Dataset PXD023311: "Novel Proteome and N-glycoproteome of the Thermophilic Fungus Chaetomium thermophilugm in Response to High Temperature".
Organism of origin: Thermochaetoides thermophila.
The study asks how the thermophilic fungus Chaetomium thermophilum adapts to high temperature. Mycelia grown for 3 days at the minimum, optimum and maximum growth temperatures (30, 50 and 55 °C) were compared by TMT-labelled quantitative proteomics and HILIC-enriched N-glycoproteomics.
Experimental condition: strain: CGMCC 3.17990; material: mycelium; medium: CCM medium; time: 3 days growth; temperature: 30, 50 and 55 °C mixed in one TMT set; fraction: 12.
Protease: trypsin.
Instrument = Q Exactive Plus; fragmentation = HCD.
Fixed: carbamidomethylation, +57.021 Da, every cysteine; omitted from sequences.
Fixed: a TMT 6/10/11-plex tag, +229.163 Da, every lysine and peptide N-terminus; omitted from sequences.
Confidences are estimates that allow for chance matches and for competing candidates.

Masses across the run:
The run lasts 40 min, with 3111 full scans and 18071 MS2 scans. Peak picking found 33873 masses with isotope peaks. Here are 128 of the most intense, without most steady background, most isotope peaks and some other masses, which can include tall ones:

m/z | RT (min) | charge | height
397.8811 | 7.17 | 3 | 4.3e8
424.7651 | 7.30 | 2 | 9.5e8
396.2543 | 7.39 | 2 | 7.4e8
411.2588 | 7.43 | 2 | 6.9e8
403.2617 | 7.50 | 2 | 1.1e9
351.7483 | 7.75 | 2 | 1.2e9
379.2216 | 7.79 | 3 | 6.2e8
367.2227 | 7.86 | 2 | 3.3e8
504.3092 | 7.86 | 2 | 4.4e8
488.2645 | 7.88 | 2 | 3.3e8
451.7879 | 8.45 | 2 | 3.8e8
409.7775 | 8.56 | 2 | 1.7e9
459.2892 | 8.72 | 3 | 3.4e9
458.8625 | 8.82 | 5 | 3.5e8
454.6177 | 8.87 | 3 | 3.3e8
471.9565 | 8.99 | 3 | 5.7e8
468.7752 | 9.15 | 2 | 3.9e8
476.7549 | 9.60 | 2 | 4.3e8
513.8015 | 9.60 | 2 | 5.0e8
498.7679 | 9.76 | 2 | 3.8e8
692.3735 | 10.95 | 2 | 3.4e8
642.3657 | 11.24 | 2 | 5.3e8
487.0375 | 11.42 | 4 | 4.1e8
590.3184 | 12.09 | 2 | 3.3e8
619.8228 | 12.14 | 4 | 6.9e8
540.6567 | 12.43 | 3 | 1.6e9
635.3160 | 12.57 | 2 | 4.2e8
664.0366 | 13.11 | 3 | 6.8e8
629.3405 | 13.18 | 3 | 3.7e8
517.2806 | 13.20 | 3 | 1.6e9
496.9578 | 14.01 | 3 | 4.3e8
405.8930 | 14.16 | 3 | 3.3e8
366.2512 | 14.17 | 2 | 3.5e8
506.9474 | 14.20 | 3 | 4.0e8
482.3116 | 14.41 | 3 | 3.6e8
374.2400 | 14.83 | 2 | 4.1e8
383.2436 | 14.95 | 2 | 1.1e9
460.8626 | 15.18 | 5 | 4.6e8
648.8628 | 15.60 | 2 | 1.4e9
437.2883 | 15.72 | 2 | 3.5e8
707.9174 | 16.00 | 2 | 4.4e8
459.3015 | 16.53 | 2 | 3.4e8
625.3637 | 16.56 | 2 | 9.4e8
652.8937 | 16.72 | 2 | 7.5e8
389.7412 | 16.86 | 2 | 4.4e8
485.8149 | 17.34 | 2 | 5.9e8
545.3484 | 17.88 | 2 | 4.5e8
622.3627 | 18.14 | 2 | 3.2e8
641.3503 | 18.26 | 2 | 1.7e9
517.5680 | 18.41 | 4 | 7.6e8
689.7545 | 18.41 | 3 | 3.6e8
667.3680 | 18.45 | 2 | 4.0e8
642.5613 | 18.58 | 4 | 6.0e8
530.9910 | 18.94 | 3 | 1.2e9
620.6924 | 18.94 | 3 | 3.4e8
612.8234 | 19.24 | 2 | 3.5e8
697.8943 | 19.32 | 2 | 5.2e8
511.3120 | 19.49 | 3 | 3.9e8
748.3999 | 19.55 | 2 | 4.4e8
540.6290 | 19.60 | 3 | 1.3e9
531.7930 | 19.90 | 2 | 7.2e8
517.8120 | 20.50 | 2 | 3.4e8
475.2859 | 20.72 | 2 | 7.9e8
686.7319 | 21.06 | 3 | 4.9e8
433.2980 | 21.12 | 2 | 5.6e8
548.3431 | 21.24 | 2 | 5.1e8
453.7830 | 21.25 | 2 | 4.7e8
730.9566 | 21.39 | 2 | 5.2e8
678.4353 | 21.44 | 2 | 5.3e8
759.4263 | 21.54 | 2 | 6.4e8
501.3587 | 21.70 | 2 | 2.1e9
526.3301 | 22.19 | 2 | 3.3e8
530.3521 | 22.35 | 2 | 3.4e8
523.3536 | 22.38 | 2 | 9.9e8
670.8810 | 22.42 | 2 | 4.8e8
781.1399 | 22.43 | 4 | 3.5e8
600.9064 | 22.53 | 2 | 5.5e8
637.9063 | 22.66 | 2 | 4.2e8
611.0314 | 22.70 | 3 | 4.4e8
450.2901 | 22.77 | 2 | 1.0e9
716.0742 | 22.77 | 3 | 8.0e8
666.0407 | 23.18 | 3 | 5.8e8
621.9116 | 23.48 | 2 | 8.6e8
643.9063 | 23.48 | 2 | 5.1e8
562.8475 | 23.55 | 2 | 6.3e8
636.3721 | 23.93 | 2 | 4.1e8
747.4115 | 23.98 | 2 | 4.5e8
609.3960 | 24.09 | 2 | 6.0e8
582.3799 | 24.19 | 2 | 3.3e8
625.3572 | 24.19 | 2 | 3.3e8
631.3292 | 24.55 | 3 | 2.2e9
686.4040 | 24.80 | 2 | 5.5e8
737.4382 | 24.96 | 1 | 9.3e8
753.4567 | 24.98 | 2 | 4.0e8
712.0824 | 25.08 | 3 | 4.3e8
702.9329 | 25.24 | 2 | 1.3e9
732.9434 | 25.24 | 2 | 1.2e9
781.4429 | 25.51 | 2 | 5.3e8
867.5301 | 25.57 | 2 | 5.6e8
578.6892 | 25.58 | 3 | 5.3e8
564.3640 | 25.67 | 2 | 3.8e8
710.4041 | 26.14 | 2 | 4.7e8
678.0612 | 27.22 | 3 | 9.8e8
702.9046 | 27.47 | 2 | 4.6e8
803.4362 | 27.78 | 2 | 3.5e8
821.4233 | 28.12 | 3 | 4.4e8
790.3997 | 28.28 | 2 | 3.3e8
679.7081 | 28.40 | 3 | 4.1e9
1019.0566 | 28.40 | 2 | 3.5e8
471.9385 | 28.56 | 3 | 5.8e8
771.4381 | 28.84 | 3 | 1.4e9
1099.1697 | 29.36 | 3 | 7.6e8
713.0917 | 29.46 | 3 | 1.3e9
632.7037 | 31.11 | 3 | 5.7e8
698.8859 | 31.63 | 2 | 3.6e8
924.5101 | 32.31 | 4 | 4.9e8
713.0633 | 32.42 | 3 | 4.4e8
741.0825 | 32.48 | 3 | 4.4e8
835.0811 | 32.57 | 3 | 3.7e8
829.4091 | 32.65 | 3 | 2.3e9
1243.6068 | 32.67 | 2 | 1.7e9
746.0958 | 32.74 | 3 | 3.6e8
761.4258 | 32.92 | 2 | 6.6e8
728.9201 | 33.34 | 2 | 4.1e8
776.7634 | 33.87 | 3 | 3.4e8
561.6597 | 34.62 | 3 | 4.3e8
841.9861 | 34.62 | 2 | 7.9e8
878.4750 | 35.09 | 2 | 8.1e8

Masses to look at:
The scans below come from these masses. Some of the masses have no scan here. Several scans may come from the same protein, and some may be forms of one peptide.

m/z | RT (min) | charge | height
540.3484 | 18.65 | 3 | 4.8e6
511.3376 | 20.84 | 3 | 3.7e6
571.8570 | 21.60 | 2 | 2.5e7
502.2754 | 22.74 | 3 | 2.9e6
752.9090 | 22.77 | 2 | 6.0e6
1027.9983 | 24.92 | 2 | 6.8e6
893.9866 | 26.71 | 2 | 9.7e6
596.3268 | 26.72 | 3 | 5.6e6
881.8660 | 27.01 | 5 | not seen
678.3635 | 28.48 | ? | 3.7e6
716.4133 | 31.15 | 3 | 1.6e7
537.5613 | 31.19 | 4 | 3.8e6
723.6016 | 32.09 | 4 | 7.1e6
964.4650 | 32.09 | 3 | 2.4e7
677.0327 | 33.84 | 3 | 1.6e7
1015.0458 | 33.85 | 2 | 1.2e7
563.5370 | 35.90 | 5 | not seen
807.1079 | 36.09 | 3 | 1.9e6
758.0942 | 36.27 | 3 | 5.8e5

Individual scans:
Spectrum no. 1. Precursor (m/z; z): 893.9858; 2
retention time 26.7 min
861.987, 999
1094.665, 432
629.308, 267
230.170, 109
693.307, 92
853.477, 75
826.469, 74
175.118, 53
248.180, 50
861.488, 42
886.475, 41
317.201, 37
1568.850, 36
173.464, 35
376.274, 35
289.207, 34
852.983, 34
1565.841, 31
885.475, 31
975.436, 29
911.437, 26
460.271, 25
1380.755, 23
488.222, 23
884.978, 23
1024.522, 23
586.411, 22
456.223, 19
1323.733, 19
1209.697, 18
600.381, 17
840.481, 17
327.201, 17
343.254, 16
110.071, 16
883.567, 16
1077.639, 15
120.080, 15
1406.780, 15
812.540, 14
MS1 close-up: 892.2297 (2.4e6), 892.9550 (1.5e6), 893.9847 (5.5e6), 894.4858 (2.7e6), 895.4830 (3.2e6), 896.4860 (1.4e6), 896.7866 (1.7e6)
Sequence: SM[Oxidation]NDPNAIVNLVVR (firm)
Peak labels: 861.987 = precursor-CH4SO++, 1094.665 = y10, 629.308 = b4-CH4SO, 230.170 = tag ion, 693.307 = b4, 175.118 = y1, 317.201 = b1, 289.207 = a1, 885.475 = precursor-NH3++, 975.436 = b7, 911.437 = b7-CH4SO, 884.978 = precursor-H2O++, 1024.522 = b8-CH4SO, 1323.733 = y12, 1209.697 = y11, 600.381 = y5, 327.201 = internal IVN, 883.567 = y8, 1077.639 = y10-NH3, 1406.780 = y13-CH4SO, 812.540 = y7

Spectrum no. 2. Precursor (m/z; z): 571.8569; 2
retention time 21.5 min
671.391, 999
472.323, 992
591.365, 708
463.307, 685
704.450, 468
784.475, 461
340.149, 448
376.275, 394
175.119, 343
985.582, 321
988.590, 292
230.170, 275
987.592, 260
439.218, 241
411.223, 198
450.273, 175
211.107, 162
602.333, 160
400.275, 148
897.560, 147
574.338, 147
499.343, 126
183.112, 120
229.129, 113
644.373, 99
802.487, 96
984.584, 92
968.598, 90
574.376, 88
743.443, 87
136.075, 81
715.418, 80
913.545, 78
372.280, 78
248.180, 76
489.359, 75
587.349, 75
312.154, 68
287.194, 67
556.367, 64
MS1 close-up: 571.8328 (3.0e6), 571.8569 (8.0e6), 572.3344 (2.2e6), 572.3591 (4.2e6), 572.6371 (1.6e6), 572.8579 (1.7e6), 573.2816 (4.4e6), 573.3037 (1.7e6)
Sequence: GLVGN[Deamidated]IIAR (firm)
Peak labels: 671.391 = b5, 472.323 = y4, 784.475 = b6, 175.119 = y1, 230.170 = tag ion, 400.275 = b2, 897.560 = b7, 499.343 = b3, 229.129 = y2-NH3, 644.373 = y6, 968.598 = b8, 743.443 = y7, 372.280 = a2, 587.349 = y5, 287.194 = b1, 556.367 = b4

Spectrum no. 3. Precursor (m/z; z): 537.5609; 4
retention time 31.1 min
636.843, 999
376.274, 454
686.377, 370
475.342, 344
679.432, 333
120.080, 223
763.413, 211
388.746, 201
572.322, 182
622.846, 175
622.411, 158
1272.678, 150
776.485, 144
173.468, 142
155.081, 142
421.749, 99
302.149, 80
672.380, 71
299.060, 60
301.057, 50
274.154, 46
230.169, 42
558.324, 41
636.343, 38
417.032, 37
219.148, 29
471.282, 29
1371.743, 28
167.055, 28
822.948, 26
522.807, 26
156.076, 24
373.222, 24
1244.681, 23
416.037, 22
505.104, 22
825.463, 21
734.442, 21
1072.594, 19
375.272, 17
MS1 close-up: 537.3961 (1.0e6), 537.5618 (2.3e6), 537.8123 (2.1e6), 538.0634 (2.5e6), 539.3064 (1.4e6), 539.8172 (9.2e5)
Sequence: LDRIDVMAEVPGFVK (firm)
Peak labels: 636.843 = b9++, 376.274 = y1, 686.377 = b10++, 475.342 = y2, 679.432 = y4, 120.080 = immonium F, 763.413 = b12++, 388.746 = y5++, 572.322 = b8++, 622.411 = y3, 1272.678 = b9, 776.485 = y5, 155.081 = internal PG, 421.749 = b5++, 302.149 = internal PGF, 230.169 = tag ion, 471.282 = b6++, 1371.743 = b10, 1244.681 = a9, 825.463 = b5-NH3, 1072.594 = b7

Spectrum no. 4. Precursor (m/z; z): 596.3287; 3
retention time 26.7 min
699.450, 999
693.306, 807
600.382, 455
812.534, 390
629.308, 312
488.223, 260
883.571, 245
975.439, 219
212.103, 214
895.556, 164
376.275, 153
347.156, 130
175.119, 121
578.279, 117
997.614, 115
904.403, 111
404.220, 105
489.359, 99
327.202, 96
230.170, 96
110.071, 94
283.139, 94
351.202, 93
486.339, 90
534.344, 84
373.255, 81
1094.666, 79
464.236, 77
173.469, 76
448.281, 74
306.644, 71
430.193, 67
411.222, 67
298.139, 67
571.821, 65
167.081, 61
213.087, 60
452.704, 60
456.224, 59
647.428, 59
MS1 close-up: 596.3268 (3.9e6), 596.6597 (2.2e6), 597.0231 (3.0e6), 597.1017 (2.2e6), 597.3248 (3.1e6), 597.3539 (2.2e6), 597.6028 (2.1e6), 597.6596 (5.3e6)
The same neutral mass as scan 1, in a different charge state and at about the same time. Shared peaks include that scan's b4, b7, y1, y5, y7, y8 and y10.
Sequence: SM[Oxidation]NDPNAIVNLVVR (firm)
Peak labels: 699.450 = y6, 693.306 = b4, 600.382 = y5, 812.534 = y7, 629.308 = b4-CH4SO, 883.571 = y8, 975.439 = b7, 212.103 = internal PN, 175.119 = y1, 578.279 = b3, 997.614 = y9, 904.403 = b6, 327.202 = internal IVN, 230.170 = tag ion, 283.139 = internal PNA, 486.339 = y4, 373.255 = y3, 1094.666 = y10, 464.236 = b2, 213.087 = internal DP

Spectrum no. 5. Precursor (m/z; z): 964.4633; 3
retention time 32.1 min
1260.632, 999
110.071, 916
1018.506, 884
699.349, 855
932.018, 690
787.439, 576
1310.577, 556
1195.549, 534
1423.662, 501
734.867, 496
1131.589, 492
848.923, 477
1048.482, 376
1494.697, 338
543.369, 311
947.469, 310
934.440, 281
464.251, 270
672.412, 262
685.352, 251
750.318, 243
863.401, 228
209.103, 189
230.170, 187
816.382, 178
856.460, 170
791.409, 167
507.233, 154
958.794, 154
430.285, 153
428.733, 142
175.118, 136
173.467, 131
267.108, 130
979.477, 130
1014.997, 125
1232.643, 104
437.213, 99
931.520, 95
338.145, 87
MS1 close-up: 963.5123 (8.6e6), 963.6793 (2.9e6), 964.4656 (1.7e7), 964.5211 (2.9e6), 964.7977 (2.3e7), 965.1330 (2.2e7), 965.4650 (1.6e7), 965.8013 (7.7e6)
Sequence: SLIEDCALEHALDFNALNECATR (firm)
Peak labels: 1260.632 = b9, 110.071 = immonium H, 1018.506 = b7, 699.349 = b10++, 787.439 = b5, 1310.577 = y11, 1195.549 = y10, 1423.662 = y12, 734.867 = b11++, 1131.589 = b8, 848.923 = b13++, 1048.482 = y9, 1494.697 = y13, 543.369 = b3, 947.469 = b6, 934.440 = y8, 672.412 = b4, 750.318 = y6, 863.401 = y7, 209.103 = internal HA, 230.170 = tag ion, 816.382 = y14++, 791.409 = b12++, 507.233 = y4, 958.794 = precursor-NH3+++, 430.285 = b2, 175.118 = y1, 267.108 = internal EH, 979.477 = b15++, 1014.997 = b16++, 1232.643 = a9, 437.213 = internal HALD, 338.145 = internal EHA

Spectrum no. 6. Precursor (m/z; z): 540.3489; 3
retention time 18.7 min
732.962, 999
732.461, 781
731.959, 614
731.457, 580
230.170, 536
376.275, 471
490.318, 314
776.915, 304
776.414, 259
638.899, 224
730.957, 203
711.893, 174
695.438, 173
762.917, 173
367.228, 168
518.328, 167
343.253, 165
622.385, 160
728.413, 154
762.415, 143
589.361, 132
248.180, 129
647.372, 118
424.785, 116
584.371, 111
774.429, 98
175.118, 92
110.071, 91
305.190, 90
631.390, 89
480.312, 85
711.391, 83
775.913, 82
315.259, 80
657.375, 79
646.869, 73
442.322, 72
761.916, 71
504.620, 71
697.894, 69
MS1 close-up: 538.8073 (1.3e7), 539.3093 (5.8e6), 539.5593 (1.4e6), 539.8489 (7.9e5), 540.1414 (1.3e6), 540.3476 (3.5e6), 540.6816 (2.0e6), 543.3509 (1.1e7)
Sequence: IVSLKEDK (good)
Peak labels: 230.170 = tag ion, 376.275 = y1, 638.899 = y7++, 343.253 = b1, 622.385 = b7++, 589.361 = y6++, 315.259 = a1, 442.322 = b2

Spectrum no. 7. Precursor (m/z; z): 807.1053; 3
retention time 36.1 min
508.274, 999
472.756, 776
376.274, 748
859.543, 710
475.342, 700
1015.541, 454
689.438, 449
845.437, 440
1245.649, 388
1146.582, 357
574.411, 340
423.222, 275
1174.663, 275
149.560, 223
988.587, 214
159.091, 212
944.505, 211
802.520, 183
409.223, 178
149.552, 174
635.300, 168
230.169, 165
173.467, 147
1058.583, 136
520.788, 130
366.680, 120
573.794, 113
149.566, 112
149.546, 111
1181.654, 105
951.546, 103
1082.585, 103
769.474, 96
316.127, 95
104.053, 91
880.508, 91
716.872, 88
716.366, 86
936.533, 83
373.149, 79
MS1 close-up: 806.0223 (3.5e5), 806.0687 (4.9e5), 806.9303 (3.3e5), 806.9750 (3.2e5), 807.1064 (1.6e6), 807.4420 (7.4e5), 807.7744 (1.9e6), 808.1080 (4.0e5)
Sequence: M[Oxidation]NSGPIVAMVWEGLDVVK (firm)
Peak labels: 376.274 = y1, 859.543 = y6, 475.342 = y2, 1015.541 = b8, 689.438 = y4, 845.437 = b6, 1245.649 = b10, 1146.582 = b9, 574.411 = y3, 1174.663 = y8, 988.587 = y7, 159.091 = immonium W, 944.505 = b7, 802.520 = y5, 635.300 = b4, 230.169 = tag ion, 1181.654 = b10-CH4SO, 951.546 = b8-CH4SO, 1082.585 = b9-CH4SO, 316.127 = internal WE, 104.053 = immonium M, 880.508 = b7-CH4SO, 373.149 = internal WEG

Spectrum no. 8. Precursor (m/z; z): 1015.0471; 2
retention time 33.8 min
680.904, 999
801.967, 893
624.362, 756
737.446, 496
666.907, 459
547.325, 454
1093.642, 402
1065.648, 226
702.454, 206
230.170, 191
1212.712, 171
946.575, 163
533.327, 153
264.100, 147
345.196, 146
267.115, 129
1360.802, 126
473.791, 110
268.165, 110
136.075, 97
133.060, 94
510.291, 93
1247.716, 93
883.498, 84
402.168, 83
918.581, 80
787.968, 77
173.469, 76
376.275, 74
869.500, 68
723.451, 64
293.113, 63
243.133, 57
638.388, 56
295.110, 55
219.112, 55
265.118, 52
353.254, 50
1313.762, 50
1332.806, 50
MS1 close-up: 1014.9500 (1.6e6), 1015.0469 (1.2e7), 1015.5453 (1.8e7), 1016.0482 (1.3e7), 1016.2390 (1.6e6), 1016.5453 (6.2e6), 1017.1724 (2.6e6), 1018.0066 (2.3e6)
Sequence: DKPFFPGLIEYMN (firm)
Peak labels: 680.904 = b8++, 801.967 = b10++, 624.362 = b7++, 737.446 = b9++, 1093.642 = b5, 1065.648 = a5, 702.454 = b2, 230.170 = tag ion, 946.575 = b4, 264.100 = y2, 345.196 = b1, 267.115 = internal YM-CO, 1360.802 = b8, 268.165 = internal PGL, 136.075 = immonium Y, 133.060 = y1, 510.291 = internal PGLIE, 1247.716 = b7, 883.498 = b11++, 918.581 = a4, 293.113 = internal EY, 243.133 = internal IE, 295.110 = internal YM, 265.118 = internal EY-CO, 1332.806 = a8

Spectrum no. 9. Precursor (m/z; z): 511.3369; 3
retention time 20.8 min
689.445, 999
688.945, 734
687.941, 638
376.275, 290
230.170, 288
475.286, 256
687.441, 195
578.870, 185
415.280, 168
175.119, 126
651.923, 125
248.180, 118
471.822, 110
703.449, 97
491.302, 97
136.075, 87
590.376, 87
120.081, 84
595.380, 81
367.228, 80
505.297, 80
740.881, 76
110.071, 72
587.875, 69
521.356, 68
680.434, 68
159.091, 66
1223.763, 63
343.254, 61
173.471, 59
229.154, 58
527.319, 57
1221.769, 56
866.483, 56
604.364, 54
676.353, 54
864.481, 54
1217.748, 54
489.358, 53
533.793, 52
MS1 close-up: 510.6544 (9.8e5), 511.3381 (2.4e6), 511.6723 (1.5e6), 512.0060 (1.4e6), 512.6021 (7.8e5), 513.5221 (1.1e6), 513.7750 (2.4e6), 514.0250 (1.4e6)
Sequence: LKELVDK (firm)
Peak labels: 376.275 = y1, 230.170 = tag ion, 578.870 = b6++, 415.280 = b3++, 471.822 = b4++, 703.449 = y4, 491.302 = y2, 595.380 = y6++, 521.356 = b5++, 343.254 = b1

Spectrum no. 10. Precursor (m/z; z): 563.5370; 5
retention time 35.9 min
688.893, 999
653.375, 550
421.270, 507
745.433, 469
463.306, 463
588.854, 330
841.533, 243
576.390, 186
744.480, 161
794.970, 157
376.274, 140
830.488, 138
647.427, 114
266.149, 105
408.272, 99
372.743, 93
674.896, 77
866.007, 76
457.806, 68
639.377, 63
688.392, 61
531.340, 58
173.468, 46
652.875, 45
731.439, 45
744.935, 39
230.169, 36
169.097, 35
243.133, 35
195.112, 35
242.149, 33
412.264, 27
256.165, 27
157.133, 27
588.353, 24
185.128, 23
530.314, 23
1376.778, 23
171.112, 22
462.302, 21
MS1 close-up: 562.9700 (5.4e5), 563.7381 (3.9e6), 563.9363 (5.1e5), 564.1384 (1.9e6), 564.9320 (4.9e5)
Sequence: LKDVFDEAIVAALEPPALSK (firm)
Peak labels: 688.893 = b8++, 653.375 = b7++, 421.270 = y6++, 745.433 = b9++, 463.306 = y2, 588.854 = b6++, 841.533 = y6, 576.390 = y3, 744.480 = y5, 794.970 = b10++, 376.274 = y1, 830.488 = b11++, 647.427 = y4, 266.149 = internal PPA, 408.272 = b3++, 372.743 = y5++, 866.007 = b12++, 457.806 = b4++, 531.340 = b5++, 230.169 = tag ion, 169.097 = internal PA, 243.133 = internal LE, 195.112 = internal PP, 242.149 = internal VAA, 412.264 = y6-H2O++, 256.165 = internal AAL, 157.133 = internal AI-CO, 185.128 = internal AI, 1376.778 = b8, 171.112 = internal VA

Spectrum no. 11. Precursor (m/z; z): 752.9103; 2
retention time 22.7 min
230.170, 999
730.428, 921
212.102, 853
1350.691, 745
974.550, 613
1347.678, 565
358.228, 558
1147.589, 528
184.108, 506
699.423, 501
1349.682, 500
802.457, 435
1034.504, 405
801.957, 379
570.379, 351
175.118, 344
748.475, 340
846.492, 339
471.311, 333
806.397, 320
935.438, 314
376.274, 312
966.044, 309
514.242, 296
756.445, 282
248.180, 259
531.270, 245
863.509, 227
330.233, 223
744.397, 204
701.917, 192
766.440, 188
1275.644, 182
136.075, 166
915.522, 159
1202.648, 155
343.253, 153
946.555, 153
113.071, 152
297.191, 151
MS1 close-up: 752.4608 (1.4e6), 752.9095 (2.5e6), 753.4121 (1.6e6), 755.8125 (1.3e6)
Sequence: QLVEFQPMQR (firm)
Peak labels: 230.170 = tag ion, 974.550 = b6, 358.228 = b1, 1147.589 = y9, 699.423 = b4, 1034.504 = y8, 570.379 = b3, 175.118 = y1, 846.492 = b5, 471.311 = b2, 806.397 = y6, 935.438 = y7, 514.242 = y4-NH3, 531.270 = y4, 330.233 = a1, 744.397 = precursor-NH3++, 1202.648 = b8, 946.555 = a6

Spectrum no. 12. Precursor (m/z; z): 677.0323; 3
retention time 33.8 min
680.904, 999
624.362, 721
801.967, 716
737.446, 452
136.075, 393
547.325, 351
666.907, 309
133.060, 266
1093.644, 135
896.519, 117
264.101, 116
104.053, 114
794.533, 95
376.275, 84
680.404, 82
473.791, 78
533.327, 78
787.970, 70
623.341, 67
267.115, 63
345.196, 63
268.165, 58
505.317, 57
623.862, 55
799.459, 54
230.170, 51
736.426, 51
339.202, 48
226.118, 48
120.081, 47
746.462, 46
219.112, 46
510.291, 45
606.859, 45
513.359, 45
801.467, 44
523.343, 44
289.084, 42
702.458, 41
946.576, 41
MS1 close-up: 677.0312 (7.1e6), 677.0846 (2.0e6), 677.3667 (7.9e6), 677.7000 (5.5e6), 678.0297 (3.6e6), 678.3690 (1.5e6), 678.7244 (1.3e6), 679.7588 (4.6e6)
Same neutral mass as scan 8, at another charge and at about the same time. Shared peaks include that scan's b4, b5, b7++, b8++, b9++, b10++, y1 and y2.
Sequence: DKPFFPGLIEYMN (firm)
Peak labels: 680.904 = b8++, 624.362 = b7++, 801.967 = b10++, 737.446 = b9++, 136.075 = immonium Y, 547.325 = b5++, 133.060 = y1, 1093.644 = b5, 264.101 = y2, 104.053 = immonium M, 473.791 = b4++, 345.196 = b1, 268.165 = internal PGL, 230.170 = tag ion, 120.081 = immonium F, 510.291 = internal PGLIE, 702.458 = b2, 946.576 = b4

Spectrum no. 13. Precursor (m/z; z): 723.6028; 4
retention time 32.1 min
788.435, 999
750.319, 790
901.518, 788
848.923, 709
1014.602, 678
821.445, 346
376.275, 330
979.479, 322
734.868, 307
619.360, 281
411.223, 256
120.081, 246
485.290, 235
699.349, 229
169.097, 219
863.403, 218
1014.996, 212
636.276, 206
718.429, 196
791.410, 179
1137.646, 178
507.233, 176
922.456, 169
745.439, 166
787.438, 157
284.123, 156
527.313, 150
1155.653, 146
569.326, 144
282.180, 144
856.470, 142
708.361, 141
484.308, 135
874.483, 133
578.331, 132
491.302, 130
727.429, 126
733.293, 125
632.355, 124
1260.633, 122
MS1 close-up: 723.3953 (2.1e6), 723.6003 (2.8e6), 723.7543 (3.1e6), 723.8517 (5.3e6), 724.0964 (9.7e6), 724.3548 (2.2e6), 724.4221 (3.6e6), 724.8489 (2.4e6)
Same neutral mass as scan 5, in a different charge state and at about the same time. Shared peaks include that scan's b11++, b12++, b13++, b15++, b16++, y4, y6 and y7.
Sequence: SLIEDCALEHALDFNALNECATR (firm)
Peak labels: 750.319 = y6, 848.923 = b13++, 979.479 = b15++, 734.868 = b11++, 120.081 = immonium F, 699.349 = b10++, 863.403 = y7, 1014.996 = b16++, 636.276 = y5, 791.410 = b12++, 507.233 = y4, 922.456 = b14++, 787.438 = b5, 733.293 = y6-NH3, 1260.633 = b9

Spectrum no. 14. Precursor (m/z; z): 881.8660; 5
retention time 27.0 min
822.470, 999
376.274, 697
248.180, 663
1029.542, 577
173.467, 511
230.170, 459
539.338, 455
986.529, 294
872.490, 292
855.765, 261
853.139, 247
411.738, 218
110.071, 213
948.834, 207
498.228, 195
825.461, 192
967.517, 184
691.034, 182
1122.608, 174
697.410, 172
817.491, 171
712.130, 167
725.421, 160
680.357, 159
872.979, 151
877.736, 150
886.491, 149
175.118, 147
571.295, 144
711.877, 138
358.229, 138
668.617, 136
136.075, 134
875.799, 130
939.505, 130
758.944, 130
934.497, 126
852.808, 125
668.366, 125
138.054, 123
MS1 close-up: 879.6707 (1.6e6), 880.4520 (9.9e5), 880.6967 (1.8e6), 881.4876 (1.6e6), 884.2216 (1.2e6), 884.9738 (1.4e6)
Sequence: unassigned

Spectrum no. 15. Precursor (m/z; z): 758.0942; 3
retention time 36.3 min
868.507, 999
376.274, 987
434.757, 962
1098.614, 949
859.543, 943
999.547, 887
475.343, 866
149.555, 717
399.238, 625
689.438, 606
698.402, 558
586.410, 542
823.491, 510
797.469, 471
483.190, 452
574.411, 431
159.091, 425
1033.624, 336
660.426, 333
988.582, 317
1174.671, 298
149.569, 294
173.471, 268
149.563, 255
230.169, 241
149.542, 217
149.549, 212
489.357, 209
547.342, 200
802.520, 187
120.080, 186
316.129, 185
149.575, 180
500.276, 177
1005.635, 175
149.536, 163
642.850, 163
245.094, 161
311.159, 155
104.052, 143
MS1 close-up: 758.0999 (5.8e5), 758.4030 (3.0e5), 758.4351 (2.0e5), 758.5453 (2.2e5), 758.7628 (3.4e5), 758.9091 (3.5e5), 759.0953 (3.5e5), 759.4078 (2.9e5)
Compared with scan 7, the neutral mass is about 147.03 Da lighter. The peaks in common include that scan's y1, y2, y3, y4, y5, y6, y7 and y8. Shifted by that mass: that scan's b6 to 698.402 (b5 here), b7 to 797.469 (b6 here), b8 to 868.507 (b7 here), b9 to 999.547 (b8 here), b10 to 1098.614 (b9 here).
Sequence: NSGPIVAMVWEGLDVVK (firm)
Peak labels: 868.507 = b7, 376.274 = y1, 1098.614 = b9, 859.543 = y6, 999.547 = b8, 475.343 = y2, 689.438 = y4, 698.402 = b5, 797.469 = b6, 574.411 = y3, 159.091 = immonium W, 988.582 = y7, 1174.671 = y8, 230.169 = tag ion, 802.520 = y5, 316.129 = internal WE, 104.052 = immonium M

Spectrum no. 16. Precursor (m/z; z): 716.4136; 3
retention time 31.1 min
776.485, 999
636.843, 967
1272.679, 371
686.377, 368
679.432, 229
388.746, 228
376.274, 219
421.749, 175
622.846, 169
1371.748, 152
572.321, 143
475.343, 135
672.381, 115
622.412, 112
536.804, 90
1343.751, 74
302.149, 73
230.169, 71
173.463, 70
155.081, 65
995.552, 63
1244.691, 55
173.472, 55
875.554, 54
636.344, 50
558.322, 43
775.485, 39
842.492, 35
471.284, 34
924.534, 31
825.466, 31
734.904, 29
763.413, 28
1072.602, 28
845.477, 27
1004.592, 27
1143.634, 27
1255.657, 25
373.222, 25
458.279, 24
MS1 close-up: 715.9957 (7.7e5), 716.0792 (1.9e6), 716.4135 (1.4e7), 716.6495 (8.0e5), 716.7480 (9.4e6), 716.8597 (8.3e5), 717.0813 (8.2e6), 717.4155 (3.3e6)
The same neutral mass as scan 3, in a different charge state and at about the same time. Recurring here: that scan's b10++, b12++, y1, y2, y3, y4, y5 and y5++.
Sequence: LDRIDVMAEVPGFVK (firm)
Peak labels: 776.485 = y5, 636.843 = b9++, 1272.679 = b9, 686.377 = b10++, 679.432 = y4, 388.746 = y5++, 376.274 = y1, 421.749 = b5++, 1371.748 = b10, 572.321 = b8++, 475.343 = y2, 622.412 = y3, 536.804 = b7++, 1343.751 = a10, 302.149 = internal PGF, 230.169 = tag ion, 155.081 = internal PG, 1244.691 = a9, 875.554 = y6, 842.492 = b5, 471.284 = b6++, 924.534 = b6-NH3, 825.466 = b5-NH3, 734.904 = b11++, 763.413 = b12++, 1072.602 = b7, 845.477 = y13++, 1004.592 = y7, 1143.634 = b8, 1255.657 = b9-NH3, 458.279 = b2

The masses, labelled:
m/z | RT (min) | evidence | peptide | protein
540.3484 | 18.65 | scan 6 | IVSLKEDK | glutamine--tRNA ligase (G0S470)
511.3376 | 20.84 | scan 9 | LKELVDK | glutamine--tRNA ligase (G0S470)
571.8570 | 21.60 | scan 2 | GLVGN[Deamidated]IIAR | Nucleoside diphosphate kinase (G0SG41)
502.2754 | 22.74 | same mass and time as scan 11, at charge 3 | QLVEFQPMQR | glutamine--tRNA ligase (G0S470)
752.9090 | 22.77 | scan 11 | QLVEFQPMQR | glutamine--tRNA ligase (G0S470)
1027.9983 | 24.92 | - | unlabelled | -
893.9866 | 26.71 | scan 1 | SM[Oxidation]NDPNAIVNLVVR | Survival factor 1 (G0S4L4)
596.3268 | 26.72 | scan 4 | SM[Oxidation]NDPNAIVNLVVR | Survival factor 1 (G0S4L4)
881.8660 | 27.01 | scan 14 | unlabelled | -
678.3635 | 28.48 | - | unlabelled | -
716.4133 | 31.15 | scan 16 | LDRIDVMAEVPGFVK | Survival factor 1 (G0S4L4)
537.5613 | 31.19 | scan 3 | LDRIDVMAEVPGFVK | Survival factor 1 (G0S4L4)
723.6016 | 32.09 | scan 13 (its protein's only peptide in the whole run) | SLIEDCALEHALDFNALNECATR | Uncharacterized protein (G0S8A4) (rests on one peptide)
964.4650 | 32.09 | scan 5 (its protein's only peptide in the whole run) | SLIEDCALEHALDFNALNECATR | Uncharacterized protein (G0S8A4) (rests on one peptide)
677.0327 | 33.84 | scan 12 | DKPFFPGLIEYMN | Nucleoside diphosphate kinase (G0SG41)
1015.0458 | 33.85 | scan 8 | DKPFFPGLIEYMN | Nucleoside diphosphate kinase (G0SG41)
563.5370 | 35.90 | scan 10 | LKDVFDEAIVAALEPPALSK | Cell division control protein 42-like protein (G0SHG7)
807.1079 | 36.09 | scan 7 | M[Oxidation]NSGPIVAMVWEGLDVVK | Nucleoside diphosphate kinase (G0SG41)
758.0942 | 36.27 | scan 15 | NSGPIVAMVWEGLDVVK | Nucleoside diphosphate kinase (G0SG41)

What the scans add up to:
- Scans 1, 3, 4 and 16: 2 peptides of Survival factor 1 (CTHT_0031420, G0S4L4, Chaetomium thermophilum). These scans cover residues 140-153 and 318-332 of its 381 residues.
- Scans 2, 7, 8, 12 and 15: 4 peptides of Nucleoside diphosphate kinase (CTHT_0064950, G0SG41, Chaetomium thermophilum). These scans cover residues 19-27 and 57-85 of its 152 residues.
- Scans 6, 9 and 11: 3 peptides of glutamine--tRNA ligase (CTHT_0030930, G0S470, Chaetomium thermophilum). These scans cover residues 333-342, 359-365 and 645-652 of its 655 residues.